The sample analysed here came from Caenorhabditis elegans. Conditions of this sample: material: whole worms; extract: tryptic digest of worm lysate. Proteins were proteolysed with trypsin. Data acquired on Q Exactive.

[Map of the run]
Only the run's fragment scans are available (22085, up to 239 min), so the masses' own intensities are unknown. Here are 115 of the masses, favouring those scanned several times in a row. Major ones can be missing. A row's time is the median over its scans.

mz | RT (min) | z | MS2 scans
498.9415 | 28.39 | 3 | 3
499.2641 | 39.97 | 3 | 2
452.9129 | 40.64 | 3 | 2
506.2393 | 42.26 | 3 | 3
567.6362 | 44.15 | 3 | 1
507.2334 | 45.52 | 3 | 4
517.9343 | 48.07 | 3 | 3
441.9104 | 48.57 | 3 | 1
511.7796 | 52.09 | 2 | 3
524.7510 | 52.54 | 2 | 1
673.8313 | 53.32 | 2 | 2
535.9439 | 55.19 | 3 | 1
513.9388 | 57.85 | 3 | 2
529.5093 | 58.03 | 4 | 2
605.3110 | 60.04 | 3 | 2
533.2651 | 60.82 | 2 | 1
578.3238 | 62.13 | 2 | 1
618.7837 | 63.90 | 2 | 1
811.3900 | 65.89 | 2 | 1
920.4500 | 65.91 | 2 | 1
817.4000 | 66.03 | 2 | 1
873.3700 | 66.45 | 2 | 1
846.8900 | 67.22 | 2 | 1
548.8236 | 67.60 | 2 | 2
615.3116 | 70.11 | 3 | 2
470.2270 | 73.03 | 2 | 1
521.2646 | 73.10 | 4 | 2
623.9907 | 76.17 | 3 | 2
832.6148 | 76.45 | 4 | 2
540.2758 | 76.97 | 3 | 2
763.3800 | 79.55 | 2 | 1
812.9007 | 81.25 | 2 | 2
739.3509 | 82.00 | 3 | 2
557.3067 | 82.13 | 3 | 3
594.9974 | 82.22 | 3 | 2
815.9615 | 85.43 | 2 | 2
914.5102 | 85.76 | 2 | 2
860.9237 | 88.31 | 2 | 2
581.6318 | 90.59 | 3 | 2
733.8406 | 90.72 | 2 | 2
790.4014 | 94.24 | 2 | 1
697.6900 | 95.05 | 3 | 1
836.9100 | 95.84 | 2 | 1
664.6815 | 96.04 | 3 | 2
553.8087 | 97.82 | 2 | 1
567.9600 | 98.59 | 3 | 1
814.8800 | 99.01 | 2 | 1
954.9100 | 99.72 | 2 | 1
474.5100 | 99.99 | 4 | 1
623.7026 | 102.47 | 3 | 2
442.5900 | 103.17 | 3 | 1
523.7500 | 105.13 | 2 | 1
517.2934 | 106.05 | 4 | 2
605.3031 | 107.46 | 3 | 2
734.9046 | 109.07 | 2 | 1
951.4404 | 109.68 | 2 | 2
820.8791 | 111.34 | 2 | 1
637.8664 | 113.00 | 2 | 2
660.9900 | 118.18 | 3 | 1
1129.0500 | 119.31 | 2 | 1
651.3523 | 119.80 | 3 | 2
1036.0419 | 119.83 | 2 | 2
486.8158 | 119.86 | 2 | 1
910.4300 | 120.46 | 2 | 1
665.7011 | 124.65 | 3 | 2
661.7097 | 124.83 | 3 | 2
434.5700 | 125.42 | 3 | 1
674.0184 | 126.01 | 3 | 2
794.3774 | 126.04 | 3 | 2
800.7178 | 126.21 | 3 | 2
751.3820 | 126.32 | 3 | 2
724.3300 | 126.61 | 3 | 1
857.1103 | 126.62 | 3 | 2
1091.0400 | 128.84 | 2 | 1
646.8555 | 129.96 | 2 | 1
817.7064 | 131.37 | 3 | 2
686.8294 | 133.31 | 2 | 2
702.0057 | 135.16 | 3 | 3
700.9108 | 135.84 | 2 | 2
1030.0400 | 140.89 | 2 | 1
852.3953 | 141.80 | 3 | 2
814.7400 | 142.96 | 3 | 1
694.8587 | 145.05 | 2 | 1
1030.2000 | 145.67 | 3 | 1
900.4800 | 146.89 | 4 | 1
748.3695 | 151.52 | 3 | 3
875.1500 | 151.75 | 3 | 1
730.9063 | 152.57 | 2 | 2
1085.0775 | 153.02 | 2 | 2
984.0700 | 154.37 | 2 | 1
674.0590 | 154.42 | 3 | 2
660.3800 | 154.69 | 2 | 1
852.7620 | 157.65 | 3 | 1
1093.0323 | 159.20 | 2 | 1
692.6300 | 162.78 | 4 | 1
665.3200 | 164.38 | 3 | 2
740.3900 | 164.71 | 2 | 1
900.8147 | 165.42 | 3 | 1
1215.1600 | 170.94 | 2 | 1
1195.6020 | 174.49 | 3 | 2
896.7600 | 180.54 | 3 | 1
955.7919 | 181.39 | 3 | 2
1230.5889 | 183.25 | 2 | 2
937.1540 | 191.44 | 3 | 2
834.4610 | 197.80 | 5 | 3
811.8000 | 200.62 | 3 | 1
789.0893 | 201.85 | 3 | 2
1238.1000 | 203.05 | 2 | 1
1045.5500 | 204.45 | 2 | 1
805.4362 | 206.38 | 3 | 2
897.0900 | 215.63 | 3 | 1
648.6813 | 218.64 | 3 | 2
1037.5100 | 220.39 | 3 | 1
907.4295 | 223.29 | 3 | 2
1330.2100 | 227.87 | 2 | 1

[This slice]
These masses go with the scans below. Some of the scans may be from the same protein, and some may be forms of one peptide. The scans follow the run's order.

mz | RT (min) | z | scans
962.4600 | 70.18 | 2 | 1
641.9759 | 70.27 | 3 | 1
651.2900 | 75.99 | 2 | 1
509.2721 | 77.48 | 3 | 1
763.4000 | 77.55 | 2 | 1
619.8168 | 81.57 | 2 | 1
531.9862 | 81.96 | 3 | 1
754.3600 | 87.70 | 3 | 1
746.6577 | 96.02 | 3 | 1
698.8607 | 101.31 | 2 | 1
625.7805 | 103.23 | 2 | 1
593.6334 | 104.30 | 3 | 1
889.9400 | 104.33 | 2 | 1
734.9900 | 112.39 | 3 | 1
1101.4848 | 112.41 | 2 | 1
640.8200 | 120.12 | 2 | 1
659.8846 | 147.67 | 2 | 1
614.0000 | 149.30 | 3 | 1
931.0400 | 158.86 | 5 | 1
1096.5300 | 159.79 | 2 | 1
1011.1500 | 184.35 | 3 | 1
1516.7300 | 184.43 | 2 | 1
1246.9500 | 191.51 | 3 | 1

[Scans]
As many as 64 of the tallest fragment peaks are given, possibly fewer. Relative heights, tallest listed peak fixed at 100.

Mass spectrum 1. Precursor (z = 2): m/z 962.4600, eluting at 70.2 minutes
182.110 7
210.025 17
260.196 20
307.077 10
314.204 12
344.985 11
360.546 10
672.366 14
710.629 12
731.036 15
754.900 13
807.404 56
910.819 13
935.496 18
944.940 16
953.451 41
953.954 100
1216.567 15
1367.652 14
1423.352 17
Putative peptide: QGTVGDNTTDKPGMFDLK
Confidence: 0.60
Peak identities: prec-17^2+ at 953.954 | y(7) at 807.404 | prec-18^2+ at 953.451 | y(2) at 260.196 | y(8) at 935.496

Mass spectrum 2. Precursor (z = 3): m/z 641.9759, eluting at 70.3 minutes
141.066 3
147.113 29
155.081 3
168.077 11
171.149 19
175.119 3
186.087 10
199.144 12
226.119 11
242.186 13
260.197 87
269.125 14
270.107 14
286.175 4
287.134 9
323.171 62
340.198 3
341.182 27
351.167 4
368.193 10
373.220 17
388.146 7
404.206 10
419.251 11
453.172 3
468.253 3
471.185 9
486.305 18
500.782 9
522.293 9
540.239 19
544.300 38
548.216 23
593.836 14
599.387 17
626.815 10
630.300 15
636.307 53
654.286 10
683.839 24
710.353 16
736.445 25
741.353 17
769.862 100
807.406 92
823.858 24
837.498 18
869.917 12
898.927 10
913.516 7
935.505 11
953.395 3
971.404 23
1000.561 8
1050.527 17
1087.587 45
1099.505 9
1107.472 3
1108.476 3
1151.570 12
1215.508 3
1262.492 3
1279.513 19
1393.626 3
Putative peptide: QGTVGDNTTDKPGMFDLK
Confidence: 0.99
Peak identities: y(14)^2+ at 769.862 | y(7) at 807.406 | y(2) at 260.197 | y(1) at 147.113 | internal DKP at 341.182 | y(12)^2+ at 683.839 | b(16)-18^2+ at 823.858 | internal PGMFD at 548.216 | b(10)-18 at 971.404 | b(6)-18 at 540.239 | y(13)^2+ at 741.353 | y(9) at 1050.527 | y(6) at 710.353 | b(3)-17 at 270.107 | b(3)-18 at 269.125 | y(2)-18 at 242.186 | y(16)^2+ at 869.917 | y(10) at 1151.570 | y(8) at 935.505 | b(2)-18 at 168.077 | b(7)-18 at 654.286 | b(2) at 186.087 | b(4)-18 at 368.193 | y(11)^2+ at 626.815 | y(7)^2+ at 404.206 | y(4) at 522.293 | b(3) at 287.134 | b(11)-18 at 1099.505 | internal GDNT at 388.146 | y(8)^2+ at 468.253 | internal PG at 155.081

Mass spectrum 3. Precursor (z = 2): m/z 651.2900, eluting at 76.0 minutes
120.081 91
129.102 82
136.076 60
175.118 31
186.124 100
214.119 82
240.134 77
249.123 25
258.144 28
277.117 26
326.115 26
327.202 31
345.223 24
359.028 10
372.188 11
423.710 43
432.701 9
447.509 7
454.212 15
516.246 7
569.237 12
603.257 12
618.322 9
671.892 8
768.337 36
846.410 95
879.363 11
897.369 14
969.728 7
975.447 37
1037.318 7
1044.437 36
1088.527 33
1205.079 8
Putative peptide: ASVFEAQDKC[+57.0215]F
Confidence: 0.90
Peak identities: imm. F at 120.081 | b(3)-18 at 240.134 | y(8) at 1044.437 | y(6) at 768.337 | b(3) at 258.144 | y(2) at 326.115 | y(3) at 454.212 | y(7) at 897.369 | y(4) at 569.237 | y(7)-18 at 879.363 | internal QDK at 372.188 | b(5)-18 at 516.246

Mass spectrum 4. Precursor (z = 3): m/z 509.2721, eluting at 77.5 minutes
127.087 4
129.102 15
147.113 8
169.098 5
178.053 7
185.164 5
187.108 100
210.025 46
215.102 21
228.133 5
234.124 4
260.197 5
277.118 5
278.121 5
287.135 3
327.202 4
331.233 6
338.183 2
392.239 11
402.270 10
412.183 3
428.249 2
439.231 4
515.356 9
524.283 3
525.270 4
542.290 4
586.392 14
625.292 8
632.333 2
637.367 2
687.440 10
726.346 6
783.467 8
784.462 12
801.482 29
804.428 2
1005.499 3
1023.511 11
Putative peptide: LNFKPSLTDATYR
Confidence: 0.90
Peak identities: y(9) at 1023.511 | y(5) at 625.292 | y(6) at 726.346 | b(2) at 228.133 | y(3) at 439.231 | y(9)-18 at 1005.499 | y(2) at 338.183
Looks chimeric with: DVNTAIAAIK [z=2] - y(1) at 147.113 | b(2) at 215.102 | y(2) at 260.197 | y(3) at 331.233 | y(4) at 402.270 | y(5) at 515.356 | y(6) at 586.392 | y(7) at 687.440 | y(8) at 801.482

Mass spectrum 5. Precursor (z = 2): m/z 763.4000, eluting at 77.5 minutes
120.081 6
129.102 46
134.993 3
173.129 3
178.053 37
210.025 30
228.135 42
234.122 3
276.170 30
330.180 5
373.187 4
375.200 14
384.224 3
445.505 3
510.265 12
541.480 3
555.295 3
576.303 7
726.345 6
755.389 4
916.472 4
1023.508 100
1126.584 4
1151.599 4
Same neutral mass as scan 4, at another charge and at about the same time. The peaks in common include scan 4's b(2), y(6) and y(9).
Putative peptide: LNFKPSLTDATYR
Confidence: 0.90
Peak identities: y(9) at 1023.508 | b(2) at 228.135 | internal FK at 276.170 | b(3) at 375.200 | y(4) at 510.265 | y(10)^2+ at 576.303 | y(6) at 726.345 | imm. F at 120.081 | y(10) at 1151.599

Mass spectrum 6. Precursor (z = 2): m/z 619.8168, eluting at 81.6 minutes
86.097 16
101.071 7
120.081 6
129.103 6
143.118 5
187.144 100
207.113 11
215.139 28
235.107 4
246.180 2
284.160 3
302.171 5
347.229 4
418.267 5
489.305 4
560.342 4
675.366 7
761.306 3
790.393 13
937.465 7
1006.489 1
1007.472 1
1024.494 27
Putative peptide: TLSFDDAAATVK
Confidence: 0.99
Peak identities: a(2) at 187.144 | b(2) at 215.139 | y(10) at 1024.494 | imm. L/I at 86.097 | y(8) at 790.393 | internal SF-28 at 207.113 | y(7) at 675.366 | y(9) at 937.465 | y(1)-18 at 129.103 | imm. F at 120.081 | b(3) at 302.171 | y(4) at 418.267 | y(3) at 347.229 | y(6) at 560.342 | y(5) at 489.305 | internal SF at 235.107 | b(3)-18 at 284.160 | y(2) at 246.180 | y(10)-17 at 1007.472 | y(10)-18 at 1006.489

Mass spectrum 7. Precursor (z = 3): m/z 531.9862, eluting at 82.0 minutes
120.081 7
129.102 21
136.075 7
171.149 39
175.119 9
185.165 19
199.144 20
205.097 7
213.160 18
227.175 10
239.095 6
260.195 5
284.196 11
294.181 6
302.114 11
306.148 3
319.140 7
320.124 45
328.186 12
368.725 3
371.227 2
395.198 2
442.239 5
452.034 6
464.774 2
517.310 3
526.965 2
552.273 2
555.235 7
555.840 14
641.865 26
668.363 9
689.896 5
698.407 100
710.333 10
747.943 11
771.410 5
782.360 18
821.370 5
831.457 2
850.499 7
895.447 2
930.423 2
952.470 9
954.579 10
Putative peptide: VVLGDRPIQVTLQR
Confidence: 0.99
Peak identities: y(12)^2+ at 698.407 | a(2) at 171.149 | y(11)^2+ at 641.865 | b(2) at 199.144 | internal VL-28 at 185.165 | internal VL at 213.160 | y(9)^2+ at 555.840 | y(13)^2+ at 747.943 | y(8) at 954.579 | y(1) at 175.119 | y(12)-17^2+ at 689.896 | internal LGDR at 442.239 | y(4) at 517.310

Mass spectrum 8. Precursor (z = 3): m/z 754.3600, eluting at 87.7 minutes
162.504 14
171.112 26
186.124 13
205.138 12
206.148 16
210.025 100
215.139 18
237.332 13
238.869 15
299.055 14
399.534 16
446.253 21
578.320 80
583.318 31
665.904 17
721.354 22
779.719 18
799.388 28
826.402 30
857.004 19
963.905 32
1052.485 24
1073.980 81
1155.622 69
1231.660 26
Putative peptide: IGSC[+57.0215]FVHFNGDSLNEHLEGK selected as M+1
Confidence: 0.90
Peak identities: y(19)^2+ at 1073.980 | y(5) at 583.318 | y(7) at 826.402 | b(2) at 171.112 | y(2)-18 at 186.124

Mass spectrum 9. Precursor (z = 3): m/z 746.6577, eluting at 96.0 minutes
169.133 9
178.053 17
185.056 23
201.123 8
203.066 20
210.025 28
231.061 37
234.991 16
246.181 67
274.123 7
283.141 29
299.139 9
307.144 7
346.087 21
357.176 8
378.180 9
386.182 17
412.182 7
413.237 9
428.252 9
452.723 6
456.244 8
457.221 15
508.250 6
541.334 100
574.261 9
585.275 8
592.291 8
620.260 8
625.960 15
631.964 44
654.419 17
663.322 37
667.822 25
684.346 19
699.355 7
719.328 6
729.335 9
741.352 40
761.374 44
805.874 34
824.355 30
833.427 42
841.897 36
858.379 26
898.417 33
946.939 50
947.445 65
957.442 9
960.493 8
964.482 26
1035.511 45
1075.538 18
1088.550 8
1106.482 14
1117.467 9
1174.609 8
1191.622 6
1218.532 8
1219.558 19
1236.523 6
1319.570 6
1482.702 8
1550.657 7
Putative peptide: DDDPNAEFC[+57.0215]VDDTLRNDVK
Confidence: 0.99
Peak identities: y(2) at 246.181 | y(16)^2+ isotope at 947.445 | y(16)^2+ at 946.939 | y(12)^2+ at 741.352 | b(2) at 231.061 | y(13)^2+ at 805.874 | y(15)^2+ at 898.417 | internal PNA at 283.141 | y(11)^2+ at 667.822 | b(3) at 346.087 | a(2) at 203.066 | y(9) at 1075.538 | y(10) at 1174.609 | internal PNAE at 412.182

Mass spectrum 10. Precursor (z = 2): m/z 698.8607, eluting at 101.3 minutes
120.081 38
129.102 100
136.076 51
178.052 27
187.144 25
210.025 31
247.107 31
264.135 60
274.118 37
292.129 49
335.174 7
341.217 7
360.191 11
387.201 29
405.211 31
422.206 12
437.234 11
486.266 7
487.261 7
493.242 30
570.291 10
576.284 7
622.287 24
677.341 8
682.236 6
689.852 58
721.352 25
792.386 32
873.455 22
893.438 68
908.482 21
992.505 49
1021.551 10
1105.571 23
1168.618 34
Putative peptide: QYIVTAVEASMGK
Confidence: 0.99
Peak identities: y(1)-18 at 129.102 | y(9) at 893.438 | a(2) at 264.135 | prec-18^2+ at 689.852 | imm. Y at 136.076 | y(10) at 992.505 | b(2) at 292.129 | b(2)-18 at 274.118 | y(8) at 792.386 | b(3) at 405.211 | y(5) at 493.242 | b(3)-18 at 387.201 | y(7) at 721.352 | y(6) at 622.287 | y(4) at 422.206 | y(3) at 335.174 | b(4)-18 at 486.266

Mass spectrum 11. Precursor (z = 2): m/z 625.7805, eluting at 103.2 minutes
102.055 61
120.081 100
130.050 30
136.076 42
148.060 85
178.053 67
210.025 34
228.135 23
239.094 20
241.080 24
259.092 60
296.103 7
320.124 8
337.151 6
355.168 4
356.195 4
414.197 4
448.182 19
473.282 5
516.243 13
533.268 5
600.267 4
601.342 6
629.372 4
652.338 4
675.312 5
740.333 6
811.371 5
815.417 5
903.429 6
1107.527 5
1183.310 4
Putative peptide: FGDQINLDAEE
Confidence: 0.99
Peak identities: imm. F at 120.081 | y(1) at 148.060 | imm. E at 102.055 | y(2)-18 at 259.092 | y(1)-18 at 130.050 | internal IN at 228.135 | b(4) at 448.182 | b(3) at 320.124 | b(6) at 675.312 | internal GDQI at 414.197 | internal QIN at 356.195

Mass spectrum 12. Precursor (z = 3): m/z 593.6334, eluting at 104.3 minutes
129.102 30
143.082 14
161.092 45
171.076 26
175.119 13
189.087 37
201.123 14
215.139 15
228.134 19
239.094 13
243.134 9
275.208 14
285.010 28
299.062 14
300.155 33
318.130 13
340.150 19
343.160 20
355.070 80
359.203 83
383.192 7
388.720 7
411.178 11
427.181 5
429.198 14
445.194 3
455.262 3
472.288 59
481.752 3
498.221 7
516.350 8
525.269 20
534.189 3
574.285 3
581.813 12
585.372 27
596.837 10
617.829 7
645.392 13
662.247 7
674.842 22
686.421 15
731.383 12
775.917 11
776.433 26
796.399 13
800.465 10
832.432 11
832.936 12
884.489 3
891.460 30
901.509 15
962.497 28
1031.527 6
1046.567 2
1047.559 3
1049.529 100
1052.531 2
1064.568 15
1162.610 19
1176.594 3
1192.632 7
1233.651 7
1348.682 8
Putative peptide: TSELDAISADMEQIKK
Confidence: 0.99
Peak identities: y(9) at 1049.529 | a(2) at 161.092 | b(2) at 189.087 | internal LDA at 300.155 | y(7) at 891.460 | y(1)-18 at 129.102 | y(8) at 962.497 | b(2)-18 at 171.076 | y(6) at 776.433 | y(12)^2+ at 674.842 | y(9)^2+ at 525.269 | y(10) at 1162.610 | internal ELDA at 429.198 | y(2) at 275.208 | y(5) at 645.392 | b(3) at 318.130 | y(13)^2+ at 731.383 | y(10)^2+ at 581.813 | y(4) at 516.350 | y(12) at 1348.682 | y(11) at 1233.651 | y(6)^2+ at 388.720 | y(9)-18 at 1031.527 | y(8)^2+ at 481.752 | internal SELD at 445.194

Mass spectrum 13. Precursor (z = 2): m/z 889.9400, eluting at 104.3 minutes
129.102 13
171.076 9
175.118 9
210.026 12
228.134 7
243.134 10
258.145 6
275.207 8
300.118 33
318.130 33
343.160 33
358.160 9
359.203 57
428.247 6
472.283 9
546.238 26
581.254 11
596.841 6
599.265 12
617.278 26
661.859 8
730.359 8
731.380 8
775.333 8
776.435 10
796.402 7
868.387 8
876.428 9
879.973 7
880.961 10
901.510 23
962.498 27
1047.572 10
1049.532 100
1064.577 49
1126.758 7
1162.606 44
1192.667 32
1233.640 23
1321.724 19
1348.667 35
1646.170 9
Same neutral mass as scan 12, at another charge and at about the same time. Shared peaks include that scan's y(2), y(6), y(8), y(9), y(10), y(11), y(12) and y(13)^2+.
Putative peptide: TSELDAISADMEQIKK
Confidence: 0.90
Peak identities: y(9) at 1049.532 | y(10) at 1162.606 | y(12) at 1348.667 | b(3) at 318.130 | b(3)-18 at 300.118 | y(8) at 962.498 | b(5) at 546.238 | b(6) at 617.278 | y(11) at 1233.640 | y(1)-18 at 129.102 | b(6)-18 at 599.265 | y(6) at 776.435 | internal EL at 243.134 | b(2)-18 at 171.076 | internal ELD at 358.160 | y(13)^2+ at 731.380 | y(2) at 275.207 | b(7) at 730.359

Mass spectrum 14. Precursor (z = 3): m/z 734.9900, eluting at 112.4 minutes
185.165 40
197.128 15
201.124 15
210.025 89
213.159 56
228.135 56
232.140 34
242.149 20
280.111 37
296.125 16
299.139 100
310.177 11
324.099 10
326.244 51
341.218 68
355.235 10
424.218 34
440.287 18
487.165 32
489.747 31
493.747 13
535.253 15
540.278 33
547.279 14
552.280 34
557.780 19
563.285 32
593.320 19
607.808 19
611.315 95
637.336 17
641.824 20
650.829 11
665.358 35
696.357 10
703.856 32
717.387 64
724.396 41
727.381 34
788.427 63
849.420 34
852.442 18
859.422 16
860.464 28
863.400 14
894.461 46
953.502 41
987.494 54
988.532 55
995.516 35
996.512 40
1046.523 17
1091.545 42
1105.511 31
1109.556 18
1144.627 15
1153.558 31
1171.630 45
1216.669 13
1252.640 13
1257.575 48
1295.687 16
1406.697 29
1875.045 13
Putative peptide: YYC[+57.0215]FEGC[+57.0215]LNTGTALQNYK selected as M+1
Confidence: 0.90
Peak identities: a(2) at 299.139 | y(8) at 894.461 | y(10)-18 at 1091.545 | y(9) isotope at 996.512 | y(9) at 995.516 | y(5) at 665.358 | y(3) at 424.218 | y(4) at 552.280 | b(3) at 487.165 | y(9)-17^2+ at 489.747 | y(10) at 1109.556 | y(4)-17 at 535.253 | y(2) at 310.177

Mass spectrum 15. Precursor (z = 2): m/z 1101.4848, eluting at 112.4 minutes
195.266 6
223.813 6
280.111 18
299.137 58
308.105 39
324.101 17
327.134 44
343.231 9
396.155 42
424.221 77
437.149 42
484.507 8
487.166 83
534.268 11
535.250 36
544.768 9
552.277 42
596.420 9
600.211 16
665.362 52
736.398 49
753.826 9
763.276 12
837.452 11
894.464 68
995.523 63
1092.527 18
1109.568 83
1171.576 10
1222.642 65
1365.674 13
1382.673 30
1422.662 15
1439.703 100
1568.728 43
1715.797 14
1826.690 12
Putative peptide: YYC[+57.0215]FEGC[+57.0215]LNTGTALQNYK
Confidence: 0.99
Peak identities: y(13) at 1439.703 | y(10) at 1109.568 | b(3) at 487.166 | y(3) at 424.221 | y(8) at 894.464 | y(11) at 1222.642 | y(9) at 995.523 | a(2) at 299.137 | y(5) at 665.362 | y(6) at 736.398 | b(2) at 327.134 | y(14) at 1568.728 | y(4) at 552.277 | internal C[+57.0215]FE at 437.149 | internal C[+57.0215]F at 308.105 | y(4)-17 at 535.250 | y(12) at 1382.673 | internal C[+57.0215]F-28 at 280.111 | y(10)-17 at 1092.527 | internal YC[+57.0215] at 324.101 | internal YC[+57.0215]FE at 600.211 | y(13)-17 at 1422.662 | y(15) at 1715.797 | b(5) at 763.276 | y(4)-18 at 534.268 | y(7) at 837.452

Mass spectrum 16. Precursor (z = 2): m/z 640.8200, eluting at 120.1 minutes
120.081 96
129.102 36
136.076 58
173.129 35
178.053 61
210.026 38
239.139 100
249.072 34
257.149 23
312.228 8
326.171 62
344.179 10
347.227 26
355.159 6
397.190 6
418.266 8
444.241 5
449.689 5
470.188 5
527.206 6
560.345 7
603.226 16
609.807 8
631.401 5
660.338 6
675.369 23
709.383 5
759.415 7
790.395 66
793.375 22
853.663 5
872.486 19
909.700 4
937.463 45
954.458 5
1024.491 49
Compared with scan 6, the neutral mass is about 42.01 Da heavier. Recurring here: that scan's y(3), y(4), y(6), y(7), y(8), y(9) and y(10). Moved by the same mass: that scan's b(2) to 257.149, b(3) to 344.179.
Putative peptide: [+42.0106]-TLSFDDAAATVK
Confidence: 0.99
Peak identities: b(2)-18 at 239.139 | imm. F at 120.081 | y(8) at 790.395 | b(3)-18 at 326.171 | y(10) at 1024.491 | y(9) at 937.463 | y(1)-18 at 129.102 | y(3) at 347.227 | b(2) at 257.149 | y(7) at 675.369 | b(3) at 344.179 | y(4) at 418.266 | y(6) at 560.345

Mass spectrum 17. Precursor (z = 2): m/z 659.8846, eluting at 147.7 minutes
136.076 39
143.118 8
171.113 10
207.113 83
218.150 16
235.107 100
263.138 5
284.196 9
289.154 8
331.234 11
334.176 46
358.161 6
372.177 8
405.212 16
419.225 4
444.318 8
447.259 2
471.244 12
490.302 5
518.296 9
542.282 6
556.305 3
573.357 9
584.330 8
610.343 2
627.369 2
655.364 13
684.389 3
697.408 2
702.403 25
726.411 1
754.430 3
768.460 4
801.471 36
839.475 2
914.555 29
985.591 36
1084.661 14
Putative peptide: AYVALVEELIAK
Confidence: 0.99
Peak identities: b(2) at 235.107 | a(2) at 207.113 | b(3) at 334.176 | imm. Y at 136.076 | y(7) at 801.471 | y(9) at 985.591 | y(8) at 914.555 | y(6) at 702.403 | b(4) at 405.212 | y(2) at 218.150 | y(10) at 1084.661 | internal LVEE at 471.244 | y(3) at 331.234 | internal VA at 171.113 | internal VAL at 284.196 | y(5) at 573.357 | b(5) at 518.296 | internal EEL at 372.177 | internal VA-28 at 143.118 | y(4) at 444.318 | internal VEE at 358.161 | internal YV at 263.138 | a(5) at 490.302 | y(6)-18 at 684.389 | internal YVAL at 447.259

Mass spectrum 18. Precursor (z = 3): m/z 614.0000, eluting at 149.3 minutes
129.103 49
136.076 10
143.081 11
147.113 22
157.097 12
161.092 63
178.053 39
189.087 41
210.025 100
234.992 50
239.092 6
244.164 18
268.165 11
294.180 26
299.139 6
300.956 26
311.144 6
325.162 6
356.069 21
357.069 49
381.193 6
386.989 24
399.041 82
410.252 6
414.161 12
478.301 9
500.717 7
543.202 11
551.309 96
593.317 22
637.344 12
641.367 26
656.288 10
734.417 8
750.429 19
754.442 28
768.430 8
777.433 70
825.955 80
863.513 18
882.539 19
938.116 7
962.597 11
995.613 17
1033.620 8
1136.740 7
Putative peptide: TSPSNDELLKLYALFK selected as M+1
Confidence: 0.99
Peak identities: y(14)^2+ at 825.955 | y(13)^2+ at 777.433 | a(2) at 161.092 | y(1)-18 at 129.103 | b(2) at 189.087 | y(6) at 754.442 | y(5) at 641.367 | y(2) at 294.180 | y(1) at 147.113 | y(7) at 882.539 | y(8) at 995.613 | internal PSND at 414.161 | internal PSNDE at 543.202 | imm. Y at 136.076 | internal PSNDEL at 656.288 | y(4) at 478.301 | y(13)-18^2+ at 768.430

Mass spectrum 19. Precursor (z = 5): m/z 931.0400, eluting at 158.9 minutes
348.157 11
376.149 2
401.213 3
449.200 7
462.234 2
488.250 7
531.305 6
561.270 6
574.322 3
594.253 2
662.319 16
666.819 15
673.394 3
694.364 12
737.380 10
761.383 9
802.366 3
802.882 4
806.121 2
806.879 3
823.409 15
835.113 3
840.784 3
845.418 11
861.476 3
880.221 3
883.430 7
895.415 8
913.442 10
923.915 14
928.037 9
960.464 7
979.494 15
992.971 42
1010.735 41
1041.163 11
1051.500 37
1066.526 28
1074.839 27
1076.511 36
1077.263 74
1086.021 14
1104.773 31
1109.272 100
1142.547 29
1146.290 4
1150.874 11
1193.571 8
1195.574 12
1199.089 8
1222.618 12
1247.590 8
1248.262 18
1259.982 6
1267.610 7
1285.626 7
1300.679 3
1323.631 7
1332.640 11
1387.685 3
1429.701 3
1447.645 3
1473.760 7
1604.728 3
Putative peptide: none found

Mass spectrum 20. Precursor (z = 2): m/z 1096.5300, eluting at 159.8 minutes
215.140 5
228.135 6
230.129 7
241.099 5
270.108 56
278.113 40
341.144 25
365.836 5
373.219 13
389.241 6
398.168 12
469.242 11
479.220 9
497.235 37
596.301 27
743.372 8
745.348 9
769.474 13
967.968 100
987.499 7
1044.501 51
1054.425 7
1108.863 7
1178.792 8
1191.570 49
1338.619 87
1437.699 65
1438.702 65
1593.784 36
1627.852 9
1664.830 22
Putative peptide: no peptide assigned

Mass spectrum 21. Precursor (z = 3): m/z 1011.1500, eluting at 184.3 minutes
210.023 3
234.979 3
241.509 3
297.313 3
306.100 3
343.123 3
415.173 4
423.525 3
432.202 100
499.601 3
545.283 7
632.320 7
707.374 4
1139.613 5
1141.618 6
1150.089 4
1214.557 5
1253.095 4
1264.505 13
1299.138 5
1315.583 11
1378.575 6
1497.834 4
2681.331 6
Putative peptide: TLIDNINEASDEILLLDDEDSASIPC[+57.0215]R
Confidence: 0.60
Peak identities: y(3) at 432.202 | y(11) at 1264.505 | b(12) at 1315.583 | y(4) at 545.283 | y(5) at 632.320 | y(3)-17 at 415.173

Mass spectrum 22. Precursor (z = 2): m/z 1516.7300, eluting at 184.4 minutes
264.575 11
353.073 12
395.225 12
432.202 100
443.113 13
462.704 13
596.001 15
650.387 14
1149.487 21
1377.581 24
Putative peptide: TLIDNINEASDEILLLDDEDSASIPC[+57.0215]R selected as M+1
Confidence: 0.50
Peak identities: y(3) at 432.202 | y(12) at 1377.581 | y(10) at 1149.487

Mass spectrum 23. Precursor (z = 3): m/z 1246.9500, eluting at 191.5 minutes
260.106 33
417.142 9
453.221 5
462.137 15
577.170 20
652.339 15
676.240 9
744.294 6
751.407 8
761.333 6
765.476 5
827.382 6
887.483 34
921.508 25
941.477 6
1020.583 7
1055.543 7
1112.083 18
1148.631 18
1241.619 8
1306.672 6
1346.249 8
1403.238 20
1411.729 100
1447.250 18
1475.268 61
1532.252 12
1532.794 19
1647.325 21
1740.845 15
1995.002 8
Putative peptide: VC[+57.0215]WDDIGAPLEC[+57.0215]VLDVENNKYVQVGIVSGLYGR selected as M+1
Confidence: 0.75
Could also be: VC[+57.0215]WDDIGAPLEC[+57.0215]VLDVENN[+0.9840]KYVQVGIVSGLYGR, 0.05; VC[+57.0215]WDDIGAPLEC[+57.0215]VLDVEN[+0.9840]NKYVQVGIVSGLYGR, 0.05
The 1 Da shift has two readings: isotope or deamidation.
Peak identities (top candidate): y(27)^2+ at 1475.268 | b(2) at 260.106 | y(9) at 921.508 | internal C[+57.0215]WDD at 577.170 | y(20)^2+ at 1112.083 | y(11) at 1148.631 | y(6) at 652.339 | b(5) at 676.240 | internal WDD at 417.142 | y(22)^2+ at 1241.619 | y(7) at 751.407 | y(19)^2+ at 1055.543 | y(10) at 1020.583

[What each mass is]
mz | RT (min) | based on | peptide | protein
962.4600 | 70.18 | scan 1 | QGTVGDNTTDKPGMFDLK (uncertain) | acbp-1, if the peptide is right
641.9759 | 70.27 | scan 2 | QGTVGDNTTDKPGMFDLK | acbp-1
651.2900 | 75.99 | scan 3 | ASVFEAQDKC[+57.0215]F | try-14
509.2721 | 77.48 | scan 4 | LNFKPSLTDATYR | try-14
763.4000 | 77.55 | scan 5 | LNFKPSLTDATYR | try-14
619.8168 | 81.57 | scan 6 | TLSFDDAAATVK | acbp-1
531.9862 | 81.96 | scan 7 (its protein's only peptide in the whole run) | VVLGDRPIQVTLQR | TraB domain-containing protein (H2KZA2) (rests on one peptide)
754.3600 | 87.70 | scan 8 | IGSC[+57.0215]FVHFNGDSLNEHLEGK selected as M+1 | pfd-4
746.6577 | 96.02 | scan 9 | DDDPNAEFC[+57.0215]VDDTLRNDVK | NIM-2 protein (Q20769)
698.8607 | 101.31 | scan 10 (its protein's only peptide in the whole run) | QYIVTAVEASMGK | C38C10.2 (rests on one peptide)
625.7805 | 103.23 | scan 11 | FGDQINLDAEE | pfd-4
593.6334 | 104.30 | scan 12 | TSELDAISADMEQIKK | pfd-4
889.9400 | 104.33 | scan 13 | TSELDAISADMEQIKK | pfd-4
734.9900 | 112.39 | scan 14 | YYC[+57.0215]FEGC[+57.0215]LNTGTALQNYK selected as M+1 | NIM-2 protein (Q20769)
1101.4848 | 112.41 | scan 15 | YYC[+57.0215]FEGC[+57.0215]LNTGTALQNYK | NIM-2 protein (Q20769)
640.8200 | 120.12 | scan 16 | [+42.0106]-TLSFDDAAATVK | acbp-1
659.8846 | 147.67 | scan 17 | AYVALVEELIAK | acbp-1
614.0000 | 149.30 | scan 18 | TSPSNDELLKLYALFK selected as M+1 | acbp-1
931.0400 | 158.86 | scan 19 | unassigned | -
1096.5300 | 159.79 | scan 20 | unassigned | -
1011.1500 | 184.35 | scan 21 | TLIDNINEASDEILLLDDEDSASIPC[+57.0215]R (uncertain) | pfd-4, if the peptide is right
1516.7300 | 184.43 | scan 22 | TLIDNINEASDEILLLDDEDSASIPC[+57.0215]R selected as M+1 (uncertain) | pfd-4, if the peptide is right
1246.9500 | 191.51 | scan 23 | VC[+57.0215]WDDIGAPLEC[+57.0215]VLDVENNKYVQVGIVSGLYGR selected as M+1 (uncertain) | try-14

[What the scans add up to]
- Scans 2, 6, 16, 17 and 18: 4 peptides of Acyl-CoA-binding protein homolog 1 (acbp-1, O01805). These scans cover residues 2-13, 17-50 and 72-83 of its 86 residues. Scan 1 may belong here too.
- Scans 3, 4, 5 and 23: 3 peptides of Peptidase S1 domain-containing protein (try-14, Q9GPA1). These scans cover residues 125-137, 196-228 and 269-279 of its 279 residues.
- Scans 8, 11, 12 and 13: 3 peptides of Probable prefoldin subunit 4 (pfd-4, Q17435). These scans cover residues 64-83, 95-110 and 116-126 of its 126 residues. Scans 21 and 22 may belong here too.
- Scans 9, 14 and 15: 2 peptides of NIM-2 protein (CELE_F54D5.3, Q20769). These scans cover residues 50-67 and 98-116 of its 186 residues.